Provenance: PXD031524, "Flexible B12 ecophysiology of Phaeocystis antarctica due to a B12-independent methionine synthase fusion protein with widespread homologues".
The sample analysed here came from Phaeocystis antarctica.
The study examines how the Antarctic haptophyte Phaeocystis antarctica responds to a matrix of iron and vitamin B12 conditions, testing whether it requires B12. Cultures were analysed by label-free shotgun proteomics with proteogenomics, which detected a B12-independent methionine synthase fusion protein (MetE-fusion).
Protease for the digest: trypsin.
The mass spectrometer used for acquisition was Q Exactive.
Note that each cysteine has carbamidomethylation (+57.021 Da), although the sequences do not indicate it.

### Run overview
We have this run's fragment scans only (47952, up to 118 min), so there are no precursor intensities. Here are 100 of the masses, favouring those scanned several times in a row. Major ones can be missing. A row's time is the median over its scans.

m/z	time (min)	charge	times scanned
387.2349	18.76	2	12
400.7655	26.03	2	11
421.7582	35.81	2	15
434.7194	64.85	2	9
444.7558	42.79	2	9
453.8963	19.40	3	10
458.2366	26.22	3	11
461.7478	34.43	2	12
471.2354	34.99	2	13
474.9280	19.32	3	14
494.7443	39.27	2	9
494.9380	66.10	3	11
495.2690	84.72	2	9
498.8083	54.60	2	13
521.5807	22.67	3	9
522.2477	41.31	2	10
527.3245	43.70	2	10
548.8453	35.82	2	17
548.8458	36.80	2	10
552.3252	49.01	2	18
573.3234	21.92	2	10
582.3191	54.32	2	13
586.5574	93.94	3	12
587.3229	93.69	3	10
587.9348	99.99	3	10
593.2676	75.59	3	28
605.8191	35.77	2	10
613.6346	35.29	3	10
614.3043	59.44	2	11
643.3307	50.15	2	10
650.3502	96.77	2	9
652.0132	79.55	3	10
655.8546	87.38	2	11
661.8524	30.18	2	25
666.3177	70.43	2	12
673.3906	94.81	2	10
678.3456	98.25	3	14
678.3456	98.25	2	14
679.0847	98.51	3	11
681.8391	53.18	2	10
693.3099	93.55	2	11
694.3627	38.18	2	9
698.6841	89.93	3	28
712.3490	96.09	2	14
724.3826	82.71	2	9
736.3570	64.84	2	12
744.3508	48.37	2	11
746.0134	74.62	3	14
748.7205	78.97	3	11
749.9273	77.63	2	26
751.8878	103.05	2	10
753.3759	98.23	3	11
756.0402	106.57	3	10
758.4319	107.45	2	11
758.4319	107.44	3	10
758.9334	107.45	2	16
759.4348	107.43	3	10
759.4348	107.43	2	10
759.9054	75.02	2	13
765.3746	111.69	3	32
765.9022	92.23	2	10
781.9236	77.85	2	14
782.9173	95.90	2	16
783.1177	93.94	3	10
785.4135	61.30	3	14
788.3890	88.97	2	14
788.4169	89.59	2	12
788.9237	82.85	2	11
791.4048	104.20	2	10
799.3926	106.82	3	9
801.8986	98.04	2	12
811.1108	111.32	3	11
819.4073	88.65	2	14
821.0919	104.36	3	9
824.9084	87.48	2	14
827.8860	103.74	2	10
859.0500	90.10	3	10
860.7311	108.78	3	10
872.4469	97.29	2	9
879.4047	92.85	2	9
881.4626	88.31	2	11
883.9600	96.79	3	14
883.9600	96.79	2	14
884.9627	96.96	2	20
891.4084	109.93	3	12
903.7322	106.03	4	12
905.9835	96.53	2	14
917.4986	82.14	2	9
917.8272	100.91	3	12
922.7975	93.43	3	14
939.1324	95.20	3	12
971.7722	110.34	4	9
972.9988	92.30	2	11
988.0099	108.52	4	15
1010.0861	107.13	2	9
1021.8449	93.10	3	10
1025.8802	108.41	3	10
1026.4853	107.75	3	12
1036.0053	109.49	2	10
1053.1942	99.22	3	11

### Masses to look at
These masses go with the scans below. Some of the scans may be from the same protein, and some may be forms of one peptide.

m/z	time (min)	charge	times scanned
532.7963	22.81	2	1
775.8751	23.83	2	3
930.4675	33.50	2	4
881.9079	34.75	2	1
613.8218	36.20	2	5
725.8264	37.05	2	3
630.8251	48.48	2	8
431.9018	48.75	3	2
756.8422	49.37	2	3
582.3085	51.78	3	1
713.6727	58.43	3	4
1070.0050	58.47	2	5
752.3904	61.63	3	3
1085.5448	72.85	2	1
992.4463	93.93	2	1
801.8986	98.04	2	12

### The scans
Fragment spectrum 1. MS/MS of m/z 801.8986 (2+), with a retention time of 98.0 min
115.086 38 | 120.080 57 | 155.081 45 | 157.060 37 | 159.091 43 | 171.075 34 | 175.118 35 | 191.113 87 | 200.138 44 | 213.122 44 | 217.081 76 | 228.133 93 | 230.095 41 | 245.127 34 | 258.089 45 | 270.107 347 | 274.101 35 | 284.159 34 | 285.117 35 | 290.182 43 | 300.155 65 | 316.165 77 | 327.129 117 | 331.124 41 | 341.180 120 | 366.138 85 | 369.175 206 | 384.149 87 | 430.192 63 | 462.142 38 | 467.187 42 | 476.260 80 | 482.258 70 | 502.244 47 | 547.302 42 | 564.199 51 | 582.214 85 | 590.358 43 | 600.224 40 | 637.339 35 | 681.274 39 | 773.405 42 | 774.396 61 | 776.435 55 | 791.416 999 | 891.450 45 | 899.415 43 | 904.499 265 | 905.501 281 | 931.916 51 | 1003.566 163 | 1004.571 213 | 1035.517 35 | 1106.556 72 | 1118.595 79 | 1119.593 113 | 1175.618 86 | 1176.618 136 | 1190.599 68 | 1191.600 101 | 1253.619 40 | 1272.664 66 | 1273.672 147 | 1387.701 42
Proposed sequence: no confident match

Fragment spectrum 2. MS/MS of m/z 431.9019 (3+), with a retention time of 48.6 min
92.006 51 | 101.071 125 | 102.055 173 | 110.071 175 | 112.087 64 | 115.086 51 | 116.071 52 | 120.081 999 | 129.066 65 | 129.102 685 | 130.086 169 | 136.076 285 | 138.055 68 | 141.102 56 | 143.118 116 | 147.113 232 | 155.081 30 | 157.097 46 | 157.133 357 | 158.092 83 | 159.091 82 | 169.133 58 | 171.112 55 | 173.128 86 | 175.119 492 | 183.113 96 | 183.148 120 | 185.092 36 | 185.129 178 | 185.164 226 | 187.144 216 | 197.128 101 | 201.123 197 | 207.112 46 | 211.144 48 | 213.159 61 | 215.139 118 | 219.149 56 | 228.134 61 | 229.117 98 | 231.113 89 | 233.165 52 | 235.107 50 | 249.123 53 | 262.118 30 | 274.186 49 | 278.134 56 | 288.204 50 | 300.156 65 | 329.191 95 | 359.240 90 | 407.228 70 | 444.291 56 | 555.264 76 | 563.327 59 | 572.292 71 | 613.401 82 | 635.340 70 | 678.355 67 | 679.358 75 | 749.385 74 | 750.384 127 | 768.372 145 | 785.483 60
Proposed sequence: LAIDLGGVHNER
Estimated probability: 90%
Peak identities: y1 = 175.119; a2 = 157.133; b2 = 185.129; imm(H) = 110.071; imm(E) = 102.055; y7 = 768.372; y1-NH3 = 158.092; y4 = 555.264; imm(R-NH3) = 112.087; y4++ = 278.134

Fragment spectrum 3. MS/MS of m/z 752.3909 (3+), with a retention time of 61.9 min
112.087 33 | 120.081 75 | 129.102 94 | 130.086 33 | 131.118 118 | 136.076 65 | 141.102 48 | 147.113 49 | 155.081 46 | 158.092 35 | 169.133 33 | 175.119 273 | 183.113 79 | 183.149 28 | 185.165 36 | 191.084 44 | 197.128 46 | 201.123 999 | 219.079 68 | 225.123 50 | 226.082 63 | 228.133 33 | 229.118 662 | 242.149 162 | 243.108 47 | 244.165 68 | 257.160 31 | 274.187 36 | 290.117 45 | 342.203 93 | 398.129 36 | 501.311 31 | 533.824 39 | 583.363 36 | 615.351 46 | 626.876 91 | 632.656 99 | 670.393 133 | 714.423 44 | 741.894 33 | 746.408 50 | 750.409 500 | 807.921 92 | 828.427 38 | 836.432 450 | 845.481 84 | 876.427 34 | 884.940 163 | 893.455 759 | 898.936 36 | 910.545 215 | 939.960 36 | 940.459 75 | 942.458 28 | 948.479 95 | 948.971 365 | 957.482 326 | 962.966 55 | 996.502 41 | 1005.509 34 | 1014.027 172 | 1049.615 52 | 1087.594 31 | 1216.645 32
Proposed sequence: DLLQNGDCSSVRPVVNQVVR
Estimated probability: 99%
Peak identities: a2 = 201.123; y16++ = 893.455; b2 = 229.118; y13++ = 750.409; y15++ = 836.432; y17-NH3++ = 948.971; y17++ = 957.482; y1 = 175.119; y8 = 910.545; y18++ = 1014.027; y16-NH3++ = 884.940; internal LQ = 242.149; y12++ = 670.393; y17-H2O++ = 948.479; b3 = 342.203; y14++ = 807.921; y11++ = 626.876; y9-NH3 = 1049.615; internal QN = 243.108; internal PV = 197.128; y5 = 615.351; y6 = 714.423; y9++ = 533.824; y10++ = 583.363; y2 = 274.187; y1-NH3 = 158.092; y18-NH3++ = 1005.509; imm(R-NH3) = 112.087; internal PV-CO = 169.133; y13-NH3++ = 741.894; internal QV = 228.133; y4 = 501.311; y2-NH3 = 257.160

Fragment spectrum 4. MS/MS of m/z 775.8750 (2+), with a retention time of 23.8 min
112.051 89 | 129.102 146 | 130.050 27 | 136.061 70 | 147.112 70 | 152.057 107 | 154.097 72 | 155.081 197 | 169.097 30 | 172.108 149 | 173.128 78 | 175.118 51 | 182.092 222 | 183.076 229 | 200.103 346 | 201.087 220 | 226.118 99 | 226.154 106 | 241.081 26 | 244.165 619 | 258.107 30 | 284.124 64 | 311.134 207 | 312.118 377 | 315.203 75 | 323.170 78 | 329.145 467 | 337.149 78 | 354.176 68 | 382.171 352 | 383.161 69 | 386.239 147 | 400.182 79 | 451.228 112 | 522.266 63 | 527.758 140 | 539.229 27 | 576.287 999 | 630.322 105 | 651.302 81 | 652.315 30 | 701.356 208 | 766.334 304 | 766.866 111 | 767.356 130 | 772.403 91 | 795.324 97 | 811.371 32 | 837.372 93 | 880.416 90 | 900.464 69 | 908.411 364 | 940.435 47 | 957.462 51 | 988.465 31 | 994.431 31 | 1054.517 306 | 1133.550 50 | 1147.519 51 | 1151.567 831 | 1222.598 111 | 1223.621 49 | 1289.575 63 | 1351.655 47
Proposed sequence: AGAEAAFTFSPPAADK
Estimated probability: 90%
Peak identities: y11++ = 576.287; y11 = 1151.567; b4 = 329.145; b5-H2O = 382.171; b3 = 200.103; internal AE-H2O = 183.076; b3-H2O = 182.092; internal AE = 201.087; b4-H2O = 311.134; a3 = 172.108; y1-H2O = 129.102; p-NH3++ = 767.356; y12 = 1222.598; p-H2O++ = 766.866; b5 = 400.182; y1 = 147.112; y11-H2O = 1133.550; y13 = 1351.655; internal GAE = 258.107; internal PA = 169.097

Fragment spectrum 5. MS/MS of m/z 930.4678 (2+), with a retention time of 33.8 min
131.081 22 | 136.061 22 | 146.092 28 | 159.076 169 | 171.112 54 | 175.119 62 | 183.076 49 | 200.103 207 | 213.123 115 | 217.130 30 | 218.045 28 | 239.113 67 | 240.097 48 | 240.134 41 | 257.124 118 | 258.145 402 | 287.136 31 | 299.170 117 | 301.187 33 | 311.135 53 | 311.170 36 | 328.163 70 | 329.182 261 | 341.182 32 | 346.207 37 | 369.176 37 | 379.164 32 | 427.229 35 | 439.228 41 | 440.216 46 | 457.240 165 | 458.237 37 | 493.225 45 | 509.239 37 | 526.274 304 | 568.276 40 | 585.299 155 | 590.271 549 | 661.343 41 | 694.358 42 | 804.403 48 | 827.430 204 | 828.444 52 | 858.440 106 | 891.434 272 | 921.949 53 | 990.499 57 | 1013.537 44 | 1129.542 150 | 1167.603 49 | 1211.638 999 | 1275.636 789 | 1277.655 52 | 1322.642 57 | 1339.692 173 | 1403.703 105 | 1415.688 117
Proposed sequence: SAVAQQPTSVSTLPNGM[Oxidation]R
Estimated probability: 98%
Peak identities: y12-CH4SO = 1211.638; y12 = 1275.636; y5 = 590.271; b3 = 258.145; y5-CH4SO = 526.274; y8 = 891.434; b4 = 329.182; internal AQ = 200.103; y13-CH4SO = 1339.692; b2 = 159.076; b5 = 457.240; b6 = 585.299; internal QQ = 257.124; internal VAQ = 299.170; y13 = 1403.703; internal AQQ = 328.163; y1 = 175.119; y9 = 990.499; internal AV = 171.112; p-NH3++ = 921.949; y7 = 804.403; b5-NH3 = 440.216; y10-CH4SO = 1013.537; b3-H2O = 240.134; b5-H2O = 439.228; b6-NH3 = 568.276; b4-H2O = 311.170; internal VAQQ = 427.229; a4 = 301.187; a2 = 131.081

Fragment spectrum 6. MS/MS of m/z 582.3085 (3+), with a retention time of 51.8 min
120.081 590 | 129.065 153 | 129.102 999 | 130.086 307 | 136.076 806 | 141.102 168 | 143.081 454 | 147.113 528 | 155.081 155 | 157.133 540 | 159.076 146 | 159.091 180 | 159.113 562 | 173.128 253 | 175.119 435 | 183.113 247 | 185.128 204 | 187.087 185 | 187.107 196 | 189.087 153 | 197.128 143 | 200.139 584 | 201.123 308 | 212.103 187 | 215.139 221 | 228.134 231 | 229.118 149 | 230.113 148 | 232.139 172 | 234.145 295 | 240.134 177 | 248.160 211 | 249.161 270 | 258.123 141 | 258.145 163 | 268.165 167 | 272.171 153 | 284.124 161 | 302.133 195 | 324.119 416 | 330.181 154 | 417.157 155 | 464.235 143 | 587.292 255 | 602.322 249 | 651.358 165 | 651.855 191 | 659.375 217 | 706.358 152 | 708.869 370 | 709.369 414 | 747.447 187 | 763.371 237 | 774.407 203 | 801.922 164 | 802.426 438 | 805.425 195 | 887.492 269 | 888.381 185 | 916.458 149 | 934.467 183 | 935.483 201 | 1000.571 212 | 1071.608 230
Proposed sequence: AASVDTEAILDREVQK
Estimated probability: 99%
Peak identities: y1-H2O = 129.102; y1 = 147.113; b2 = 143.081; y12++ isotope = 709.369; y12++ = 708.869; y1-NH3 = 130.086; y7 = 887.492; y9 = 1071.608; y5 = 659.375; y8 = 1000.571; y6 = 774.407; internal SVD = 302.133; y11++ isotope = 651.855; b3-H2O = 212.103; y11++ = 651.358; y14++ = 801.922; y2-NH3 = 258.145; internal SVD-H2O = 284.124; internal DTEA = 417.157; b3 = 230.113

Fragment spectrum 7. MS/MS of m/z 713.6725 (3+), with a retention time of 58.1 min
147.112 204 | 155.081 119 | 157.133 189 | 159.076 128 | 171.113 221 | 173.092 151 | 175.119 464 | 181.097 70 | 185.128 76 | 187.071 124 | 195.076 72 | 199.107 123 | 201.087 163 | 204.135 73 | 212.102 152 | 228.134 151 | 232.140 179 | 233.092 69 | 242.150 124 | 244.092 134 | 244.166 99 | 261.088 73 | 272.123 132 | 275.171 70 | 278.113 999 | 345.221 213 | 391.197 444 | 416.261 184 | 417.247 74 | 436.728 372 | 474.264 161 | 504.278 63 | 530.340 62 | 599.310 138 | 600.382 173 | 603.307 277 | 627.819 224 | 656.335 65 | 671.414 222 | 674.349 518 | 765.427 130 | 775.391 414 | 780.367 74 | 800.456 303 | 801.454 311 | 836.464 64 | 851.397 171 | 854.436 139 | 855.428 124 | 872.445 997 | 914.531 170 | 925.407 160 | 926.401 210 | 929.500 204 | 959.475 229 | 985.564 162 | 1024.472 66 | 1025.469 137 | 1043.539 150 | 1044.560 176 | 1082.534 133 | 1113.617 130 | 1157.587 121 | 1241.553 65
Proposed sequence: YNILQQM[Oxidation]DGTSPTAEEIGR
Estimated probability: 99%
Peak identities: b2 = 278.113; y8 = 872.445; y6 = 674.349; y1 = 175.119; b3 = 391.197; y7 = 775.391; y8++ = 436.728; y5 = 603.307; y9 = 959.475; internal IG = 171.113; y3 = 345.221; y2 = 232.140; internal AE = 201.087; y4 = 474.264; internal NI = 228.134; internal TA = 173.092; y8-H2O = 854.436; internal GT = 159.076; internal LQ = 242.150; y8-NH3 = 855.428; internal PT = 199.107; internal TA-H2O = 155.081; b2-NH3 = 261.088; internal PT-H2O = 181.097; y6-H2O = 656.335; b4 = 504.278

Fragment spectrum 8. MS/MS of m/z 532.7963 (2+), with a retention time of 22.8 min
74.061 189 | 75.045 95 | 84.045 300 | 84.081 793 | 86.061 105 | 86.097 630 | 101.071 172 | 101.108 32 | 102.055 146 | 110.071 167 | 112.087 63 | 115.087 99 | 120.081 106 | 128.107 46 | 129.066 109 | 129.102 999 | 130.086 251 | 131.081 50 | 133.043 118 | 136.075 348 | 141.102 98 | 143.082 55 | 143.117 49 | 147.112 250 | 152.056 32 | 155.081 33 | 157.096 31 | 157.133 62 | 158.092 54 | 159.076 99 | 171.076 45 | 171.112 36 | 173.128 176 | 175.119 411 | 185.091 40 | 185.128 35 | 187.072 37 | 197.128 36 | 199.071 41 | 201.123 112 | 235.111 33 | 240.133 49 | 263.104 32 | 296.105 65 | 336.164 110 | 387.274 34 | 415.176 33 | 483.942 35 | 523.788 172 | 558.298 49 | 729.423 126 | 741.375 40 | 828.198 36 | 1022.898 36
Proposed sequence: unassigned

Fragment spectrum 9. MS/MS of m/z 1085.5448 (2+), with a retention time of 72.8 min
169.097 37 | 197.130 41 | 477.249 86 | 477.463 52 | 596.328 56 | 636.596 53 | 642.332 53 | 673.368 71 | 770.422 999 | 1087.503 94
Proposed sequence: VPATQFDEAGAVVDPPVGCLK
Estimated probability: 90%
Peak identities: y7 = 770.422; b11 = 1087.503; y4 = 477.249; y6 = 673.368; b2 = 197.130; internal PA = 169.097

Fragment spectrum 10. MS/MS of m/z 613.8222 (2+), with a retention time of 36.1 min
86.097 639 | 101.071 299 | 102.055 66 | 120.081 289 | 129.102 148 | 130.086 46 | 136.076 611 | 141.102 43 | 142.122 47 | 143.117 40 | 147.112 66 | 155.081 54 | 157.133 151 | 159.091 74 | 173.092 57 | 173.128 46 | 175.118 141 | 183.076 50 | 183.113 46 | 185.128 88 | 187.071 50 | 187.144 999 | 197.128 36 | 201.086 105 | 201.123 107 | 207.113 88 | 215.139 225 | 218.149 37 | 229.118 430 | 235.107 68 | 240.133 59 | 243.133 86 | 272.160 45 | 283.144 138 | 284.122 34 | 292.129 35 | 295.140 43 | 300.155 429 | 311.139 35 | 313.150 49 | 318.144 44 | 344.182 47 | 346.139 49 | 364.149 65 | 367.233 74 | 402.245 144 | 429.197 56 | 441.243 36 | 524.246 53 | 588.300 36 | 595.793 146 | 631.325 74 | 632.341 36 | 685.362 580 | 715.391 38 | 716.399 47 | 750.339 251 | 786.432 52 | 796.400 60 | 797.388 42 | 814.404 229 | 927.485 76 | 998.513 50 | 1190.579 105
Proposed sequence: IDAIEPADVQR
Estimated probability: 99%
Peak identities: imm(L/I) = 86.097; y6 = 685.362; b2 = 229.118; b3 = 300.155; imm(Q) = 101.071; y7 = 814.404; y3 = 402.245; y1 = 175.118; a2 = 201.123; y8 = 927.485; imm(E) = 102.055; y7-H2O = 796.400; internal DAIE = 429.197; a3 = 272.160; internal PAD = 284.122

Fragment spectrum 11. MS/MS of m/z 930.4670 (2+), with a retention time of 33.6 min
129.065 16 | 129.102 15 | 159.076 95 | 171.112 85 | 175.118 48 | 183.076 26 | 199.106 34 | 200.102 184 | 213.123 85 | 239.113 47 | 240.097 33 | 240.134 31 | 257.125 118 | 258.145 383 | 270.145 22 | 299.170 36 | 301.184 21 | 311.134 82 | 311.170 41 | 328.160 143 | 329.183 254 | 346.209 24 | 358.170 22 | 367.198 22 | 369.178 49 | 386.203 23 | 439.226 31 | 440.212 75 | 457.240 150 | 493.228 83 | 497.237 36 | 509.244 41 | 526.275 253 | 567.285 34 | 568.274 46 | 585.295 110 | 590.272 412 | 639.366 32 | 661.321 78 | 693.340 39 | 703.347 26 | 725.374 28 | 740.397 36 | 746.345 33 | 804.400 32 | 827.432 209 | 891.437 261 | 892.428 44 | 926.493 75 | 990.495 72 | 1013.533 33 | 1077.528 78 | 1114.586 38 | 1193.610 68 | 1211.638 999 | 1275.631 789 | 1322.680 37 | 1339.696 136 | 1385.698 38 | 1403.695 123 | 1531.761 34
Same precursor as scan 5 and at about the same time. Shared peaks include that scan's b6, y1, y5, y7, y8, y9, y12 and y13.
Proposed sequence: SAVAQQPTSVSTLPNGM[Oxidation]R
Estimated probability: 95%
Peak identities: y12-CH4SO = 1211.638; y12 = 1275.631; y5 = 590.272; b3 = 258.145; y8 = 891.437; b4 = 329.183; y5-CH4SO = 526.275; y8-CH4SO = 827.432; internal AQ = 200.102; b5 = 457.240; internal AQQ = 328.160; y13-CH4SO = 1339.696; y13 = 1403.695; internal QQ = 257.125; b6 = 585.295; b2 = 159.076; internal AV = 171.112; y4 = 493.228; y10 = 1077.528; b5-NH3 = 440.212; y9 = 990.495; y1 = 175.118; b6-NH3 = 568.274; b4-H2O = 311.170; y13-H2O++ = 693.340; y11-CH4SO = 1114.586; y13-H2O = 1385.698; internal VAQ = 299.170; b6-H2O = 567.285; y14 = 1531.761; internal PT = 199.106; y10-CH4SO = 1013.533; y7 = 804.400; b3-H2O = 240.134; b5-H2O = 439.226; y6 = 703.347; a4 = 301.184

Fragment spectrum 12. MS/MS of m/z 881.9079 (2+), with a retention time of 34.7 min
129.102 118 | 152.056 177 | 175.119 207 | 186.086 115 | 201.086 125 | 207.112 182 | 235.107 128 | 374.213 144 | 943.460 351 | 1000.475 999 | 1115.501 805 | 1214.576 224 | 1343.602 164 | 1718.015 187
Proposed sequence: SFNAEVDGPANSAEAQR
Estimated probability: 90%
Peak identities: y10 = 1000.475; y11 = 1115.501; y9 = 943.460; y12 = 1214.576; y1 = 175.119; a2 = 207.112; y13 = 1343.602; y3 = 374.213; b2 = 235.107; internal AE = 201.086; internal NA = 186.086

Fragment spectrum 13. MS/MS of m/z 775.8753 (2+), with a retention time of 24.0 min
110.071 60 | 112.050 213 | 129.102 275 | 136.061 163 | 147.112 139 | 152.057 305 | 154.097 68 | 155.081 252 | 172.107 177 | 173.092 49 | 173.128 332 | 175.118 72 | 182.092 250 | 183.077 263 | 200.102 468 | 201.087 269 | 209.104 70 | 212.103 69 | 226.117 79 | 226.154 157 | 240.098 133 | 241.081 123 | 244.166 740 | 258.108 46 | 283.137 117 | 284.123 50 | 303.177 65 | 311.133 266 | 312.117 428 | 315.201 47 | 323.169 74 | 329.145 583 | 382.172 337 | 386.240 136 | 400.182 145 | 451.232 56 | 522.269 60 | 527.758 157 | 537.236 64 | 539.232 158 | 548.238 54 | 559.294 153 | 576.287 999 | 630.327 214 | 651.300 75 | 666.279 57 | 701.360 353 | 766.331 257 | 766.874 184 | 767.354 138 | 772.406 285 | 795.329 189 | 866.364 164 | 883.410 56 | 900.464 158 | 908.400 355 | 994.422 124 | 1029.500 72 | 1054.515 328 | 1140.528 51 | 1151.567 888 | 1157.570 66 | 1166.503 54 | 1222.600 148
Same precursor as scan 4 and at about the same time. The peaks in common include that scan's b3, b4, b5, y1, y11, y11++ and y12.
Proposed sequence: AGAEAAFTFSPPAADK
Estimated probability: 85%
Peak identities: y11++ = 576.287; y11 = 1151.567; b4 = 329.145; b3 = 200.102; b5-H2O = 382.172; y1-H2O = 129.102; b4-H2O = 311.133; b3-H2O = 182.092; p-H2O++ = 766.874; a3 = 172.107; y12 = 1222.600; b5 = 400.182; y1 = 147.112; internal GAE-H2O = 240.098; internal GAE = 258.108
Probable second peptide in the scan: HAAQEEEAQTAQEQAAAQQQR (3+), giving y1 = 175.118; b2 = 209.104; y2 = 303.177; b5 = 537.236; y4 = 559.294; y5 = 630.327; b6 = 666.279; y7 = 772.406; b7 = 795.329; b8 = 866.364; y8 = 900.464; b9 = 994.422; y9 = 1029.500; b11 = 1166.503

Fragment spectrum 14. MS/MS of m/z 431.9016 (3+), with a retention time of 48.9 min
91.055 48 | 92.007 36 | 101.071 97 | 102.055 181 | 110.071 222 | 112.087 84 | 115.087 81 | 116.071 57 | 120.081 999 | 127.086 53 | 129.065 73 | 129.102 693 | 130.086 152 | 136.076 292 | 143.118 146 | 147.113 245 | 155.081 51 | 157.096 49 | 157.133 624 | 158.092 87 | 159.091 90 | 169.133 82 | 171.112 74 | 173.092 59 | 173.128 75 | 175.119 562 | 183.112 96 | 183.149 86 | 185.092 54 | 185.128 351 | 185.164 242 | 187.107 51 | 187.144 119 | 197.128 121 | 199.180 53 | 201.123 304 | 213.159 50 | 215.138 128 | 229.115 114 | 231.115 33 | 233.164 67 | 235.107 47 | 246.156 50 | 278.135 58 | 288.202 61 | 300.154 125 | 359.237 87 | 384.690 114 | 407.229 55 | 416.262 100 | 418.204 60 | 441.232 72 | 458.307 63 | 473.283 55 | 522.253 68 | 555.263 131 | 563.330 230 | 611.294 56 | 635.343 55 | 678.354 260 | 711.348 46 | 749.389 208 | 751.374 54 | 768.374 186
The same precursor as scan 2 and at about the same time. The peaks in common include that scan's b2, y1, y4, y4++ and y7.
Proposed sequence: LAIDLGGVHNER
Estimated probability: 99%
Peak identities: a2 = 157.133; y1 = 175.119; b2 = 185.128; imm(H) = 110.071; y7 = 768.374; imm(E) = 102.055; y4 = 555.263; internal AID = 300.154; y7++ = 384.690; y1-NH3 = 158.092; imm(R-NH3) = 112.087; y8++ = 441.232; y3 = 418.204; y4++ = 278.135; y6 = 711.348

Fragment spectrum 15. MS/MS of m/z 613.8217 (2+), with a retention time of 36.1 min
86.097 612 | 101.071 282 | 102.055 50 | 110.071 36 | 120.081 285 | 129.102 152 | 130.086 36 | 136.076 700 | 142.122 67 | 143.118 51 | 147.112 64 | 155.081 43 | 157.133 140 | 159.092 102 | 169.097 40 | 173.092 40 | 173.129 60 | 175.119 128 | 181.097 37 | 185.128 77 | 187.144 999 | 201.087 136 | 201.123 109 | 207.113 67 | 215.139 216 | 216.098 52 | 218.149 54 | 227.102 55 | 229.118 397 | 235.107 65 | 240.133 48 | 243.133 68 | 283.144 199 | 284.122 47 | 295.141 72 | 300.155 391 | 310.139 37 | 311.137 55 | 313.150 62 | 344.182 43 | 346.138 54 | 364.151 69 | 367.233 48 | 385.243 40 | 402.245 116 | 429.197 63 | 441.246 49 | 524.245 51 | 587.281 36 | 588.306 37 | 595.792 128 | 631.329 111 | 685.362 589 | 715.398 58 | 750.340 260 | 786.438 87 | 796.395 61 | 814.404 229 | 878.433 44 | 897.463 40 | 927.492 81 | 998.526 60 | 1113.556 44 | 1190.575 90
The same precursor as scan 10 and at about the same time. The peaks in common include scan 10's b2, b3, y1, y3, y6, y7 and y8.
Proposed sequence: IDAIEPADVQR
Estimated probability: 99%
Peak identities: imm(L/I) = 86.097; y6 = 685.362; b2 = 229.118; b3 = 300.155; imm(Q) = 101.071; y7 = 814.404; y1 = 175.119; y3 = 402.245; a2 = 201.123; y8 = 927.492; internal DAIE = 429.197; y7-H2O = 796.395; y9 = 998.526; imm(E) = 102.055; internal PAD = 284.122; y10 = 1113.556; y5 = 588.306

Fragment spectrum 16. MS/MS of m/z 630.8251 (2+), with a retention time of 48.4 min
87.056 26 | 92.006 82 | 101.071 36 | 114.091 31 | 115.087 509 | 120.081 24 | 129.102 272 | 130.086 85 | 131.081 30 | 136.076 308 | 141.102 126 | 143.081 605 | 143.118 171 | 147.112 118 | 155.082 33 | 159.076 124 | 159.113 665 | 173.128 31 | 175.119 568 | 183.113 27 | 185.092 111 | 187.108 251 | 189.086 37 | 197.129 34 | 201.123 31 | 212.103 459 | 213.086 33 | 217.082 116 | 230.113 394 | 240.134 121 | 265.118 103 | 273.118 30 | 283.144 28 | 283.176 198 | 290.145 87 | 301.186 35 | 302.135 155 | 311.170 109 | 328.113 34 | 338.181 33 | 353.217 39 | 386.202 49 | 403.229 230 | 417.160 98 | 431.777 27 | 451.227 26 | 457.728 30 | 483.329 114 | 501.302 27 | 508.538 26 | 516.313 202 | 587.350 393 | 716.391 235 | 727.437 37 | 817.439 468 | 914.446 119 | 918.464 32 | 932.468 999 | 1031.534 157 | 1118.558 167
Relative to scan 6, the neutral mass is about 484.27 Da lighter. Recurring here: scan 6's b2 and b3. Shifted by that mass: that scan's y6 to 290.145 (y2 here), y7 to 403.229 (y3 here), y8 to 516.313 (y4 here), y9 to 587.350 (y5 here).
Proposed sequence: AASVDTEAILDR
Estimated probability: 99%
Peak identities: y8 = 932.468; internal SV-CO = 159.113; b2 = 143.081; y1 = 175.119; a2 = 115.087; y7 = 817.439; b3-H2O = 212.103; b3 = 230.113; y5 = 587.350; internal SV = 187.108; y6 = 716.391; y3 = 403.229; y4 = 516.313; y10 = 1118.558; y9 = 1031.534; internal SVD = 302.135; internal AS = 159.076; internal DT = 217.082; b4-H2O = 311.170; internal DTEA = 417.160; y2 = 290.145; y3-NH3 = 386.202; internal DT-CO = 189.086; internal AS-CO = 131.081; y8-H2O++ = 457.728; y2-NH3 = 273.118

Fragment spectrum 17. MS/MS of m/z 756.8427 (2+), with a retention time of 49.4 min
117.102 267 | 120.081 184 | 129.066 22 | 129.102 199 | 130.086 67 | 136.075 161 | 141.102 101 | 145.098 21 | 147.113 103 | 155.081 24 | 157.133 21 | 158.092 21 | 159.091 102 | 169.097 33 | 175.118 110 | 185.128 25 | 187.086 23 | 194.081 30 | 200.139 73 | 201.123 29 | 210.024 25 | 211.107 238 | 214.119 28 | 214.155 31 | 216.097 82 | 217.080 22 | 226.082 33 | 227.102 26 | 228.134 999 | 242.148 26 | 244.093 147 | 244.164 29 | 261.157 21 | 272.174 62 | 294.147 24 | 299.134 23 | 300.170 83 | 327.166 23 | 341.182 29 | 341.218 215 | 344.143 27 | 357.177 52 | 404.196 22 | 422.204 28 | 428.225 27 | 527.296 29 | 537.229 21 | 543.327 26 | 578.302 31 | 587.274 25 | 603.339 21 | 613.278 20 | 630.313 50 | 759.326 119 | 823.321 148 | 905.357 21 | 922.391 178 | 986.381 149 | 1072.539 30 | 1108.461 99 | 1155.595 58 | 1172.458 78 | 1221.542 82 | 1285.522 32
Proposed sequence: VQLWYGDNDQM[Oxidation]K
Estimated probability: 99%
Peak identities: b2 = 228.134; b2-NH3 = 211.107; b3 = 341.218; y1-H2O = 129.102; y8-CH4SO = 922.391; imm(Y) = 136.075; y8 = 986.381; y7 = 823.321; internal DQ = 244.093; y7-CH4SO = 759.326; y1 = 147.113; imm(W) = 159.091; y9-CH4SO = 1108.461; internal LW = 300.170; y10-CH4SO = 1221.542; internal DQ-CO = 216.097; y9 = 1172.458; a2 = 200.139; y1-NH3 = 130.086; internal LW-CO = 272.174; internal QL-CO = 214.155; b4 = 527.296; y3 = 422.204; internal QLW = 428.225; internal QL = 242.148; y5-CH4SO = 587.274; y2 = 294.147; y3-H2O = 404.196; y4 = 537.229

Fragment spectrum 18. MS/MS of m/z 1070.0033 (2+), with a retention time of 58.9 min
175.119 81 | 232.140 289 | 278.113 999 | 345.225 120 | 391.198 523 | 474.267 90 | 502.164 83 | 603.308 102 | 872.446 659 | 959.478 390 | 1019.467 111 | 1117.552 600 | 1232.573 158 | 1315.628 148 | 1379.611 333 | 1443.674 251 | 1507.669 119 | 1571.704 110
Same neutral mass as scan 7, in a different charge state. Shared peaks include that scan's b3, y1, y2, y3, y4, y5, y8 and y9.
Proposed sequence: YNILQQM[Oxidation]DGTSPTAEEIGR
Estimated probability: 99%
Peak identities: b2 = 278.113; y8 = 872.446; y11 = 1117.552; b3 = 391.198; y9 = 959.478; y13 = 1379.611; y2 = 232.140; y14-CH4SO = 1443.674; y12 = 1232.573; y3 = 345.225; y14 = 1507.669; y5 = 603.308; y4 = 474.267; y1 = 175.119

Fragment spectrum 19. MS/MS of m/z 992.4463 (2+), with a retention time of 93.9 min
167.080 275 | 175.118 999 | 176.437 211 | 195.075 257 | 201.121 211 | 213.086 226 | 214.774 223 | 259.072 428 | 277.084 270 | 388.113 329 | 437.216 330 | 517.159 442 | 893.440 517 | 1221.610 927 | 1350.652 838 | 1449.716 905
Proposed sequence: EM[Oxidation]EEVESQIEEVVFDR
Estimated probability: 90%
Peak identities: y1 = 175.118; y10 = 1221.610; y12 = 1449.716; y11 = 1350.652; y7 = 893.440; b4-H2O = 517.159; b2-H2O = 259.072; y3 = 437.216; b3-H2O = 388.113; b2 = 277.084; b2-CH4SO = 213.086

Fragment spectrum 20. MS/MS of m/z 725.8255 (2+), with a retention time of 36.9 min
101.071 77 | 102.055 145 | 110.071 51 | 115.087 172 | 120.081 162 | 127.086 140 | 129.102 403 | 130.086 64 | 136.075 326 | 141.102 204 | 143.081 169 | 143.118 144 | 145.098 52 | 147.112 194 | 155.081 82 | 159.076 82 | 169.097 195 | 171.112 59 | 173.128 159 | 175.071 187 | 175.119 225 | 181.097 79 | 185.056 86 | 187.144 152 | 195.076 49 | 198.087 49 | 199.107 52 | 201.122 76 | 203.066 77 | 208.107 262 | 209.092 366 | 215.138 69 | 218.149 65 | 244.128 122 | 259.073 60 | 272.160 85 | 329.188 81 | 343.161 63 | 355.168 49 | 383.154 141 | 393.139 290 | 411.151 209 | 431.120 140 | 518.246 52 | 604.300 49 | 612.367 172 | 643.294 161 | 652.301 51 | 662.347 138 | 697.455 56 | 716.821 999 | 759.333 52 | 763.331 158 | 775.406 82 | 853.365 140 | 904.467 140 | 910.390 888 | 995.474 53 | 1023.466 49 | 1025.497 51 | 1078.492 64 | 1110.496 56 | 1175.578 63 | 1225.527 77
Proposed sequence: QPDSIGGTRFEDE
Estimated probability: 99%
Peak identities: p-H2O++ = 716.821; y8 = 910.390; b2-NH3 = 209.092; b2-H2O = 208.107; b4-NH3 = 411.151; imm(F) = 120.081; b12-H2O++ = 643.294; imm(E) = 102.055; y7 = 853.365; y11 = 1225.527; a1 = 101.071; y10 = 1110.496; b12++ = 652.301; y9 = 1023.466

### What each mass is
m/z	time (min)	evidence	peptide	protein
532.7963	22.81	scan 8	unknown	-
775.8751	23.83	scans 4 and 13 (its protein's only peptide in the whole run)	AGAEAAFTFSPPAADK	FKBP3 basic tilted helix bundle domain-containing protein (A0A7S0HTU9) (rests on one peptide)
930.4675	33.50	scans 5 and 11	SAVAQQPTSVSTLPNGM[Oxidation]R	mitochondrial processing peptidase (A0A7S0ERV0)
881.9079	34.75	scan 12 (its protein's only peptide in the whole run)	SFNAEVDGPANSAEAQR	Hexosyltransferase (A0A7S0EPK1) (rests on one peptide)
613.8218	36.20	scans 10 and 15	IDAIEPADVQR	mitochondrial processing peptidase (A0A7S0ERV0)
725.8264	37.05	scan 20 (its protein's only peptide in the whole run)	QPDSIGGTRFEDE	Uncharacterized protein (A0A7S0I590) (rests on one peptide)
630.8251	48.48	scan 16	AASVDTEAILDR	Peptidase M41 domain-containing protein (A0A7S0F2N5)
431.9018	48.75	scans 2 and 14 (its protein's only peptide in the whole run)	LAIDLGGVHNER	PA14 domain-containing protein (A0A7S0HLQ8) (rests on one peptide)
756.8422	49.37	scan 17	VQLWYGDNDQM[Oxidation]K	Membrane insertase YidC/Oxa/ALB C-terminal domain-containing protein (A0A7S0HJY6)
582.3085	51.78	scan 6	AASVDTEAILDREVQK	Peptidase M41 domain-containing protein (A0A7S0F2N5)
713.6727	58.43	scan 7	YNILQQM[Oxidation]DGTSPTAEEIGR	mitochondrial processing peptidase (A0A7S0ERV0)
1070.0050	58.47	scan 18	YNILQQM[Oxidation]DGTSPTAEEIGR	mitochondrial processing peptidase (A0A7S0ERV0)
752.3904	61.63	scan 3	DLLQNGDCSSVRPVVNQVVR	Uncharacterized protein (A0A7S0H741)
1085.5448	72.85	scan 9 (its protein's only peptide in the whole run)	VPATQFDEAGAVVDPPVGCLK	Uncharacterized protein (A0A7S0ERR0) (rests on one peptide)
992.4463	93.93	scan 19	EM[Oxidation]EEVESQIEEVVFDR	mitochondrial processing peptidase (A0A7S0ERV0)
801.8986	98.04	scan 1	unknown	-

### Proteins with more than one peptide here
- Scans 5, 7, 10, 11, 15, 18 and 19: 4 peptides of mitochondrial processing peptidase (PANT1444_LOCUS12372, A0A7S0ERV0). These scans cover residues 19-36, 149-164, 378-396 and 414-424 of its 462 residues.
- Scans 6 and 16: 2 peptides of Peptidase M41 domain-containing protein (PANT1444_LOCUS16446, A0A7S0F2N5). These scans cover residues 61-76 of its 133 residues.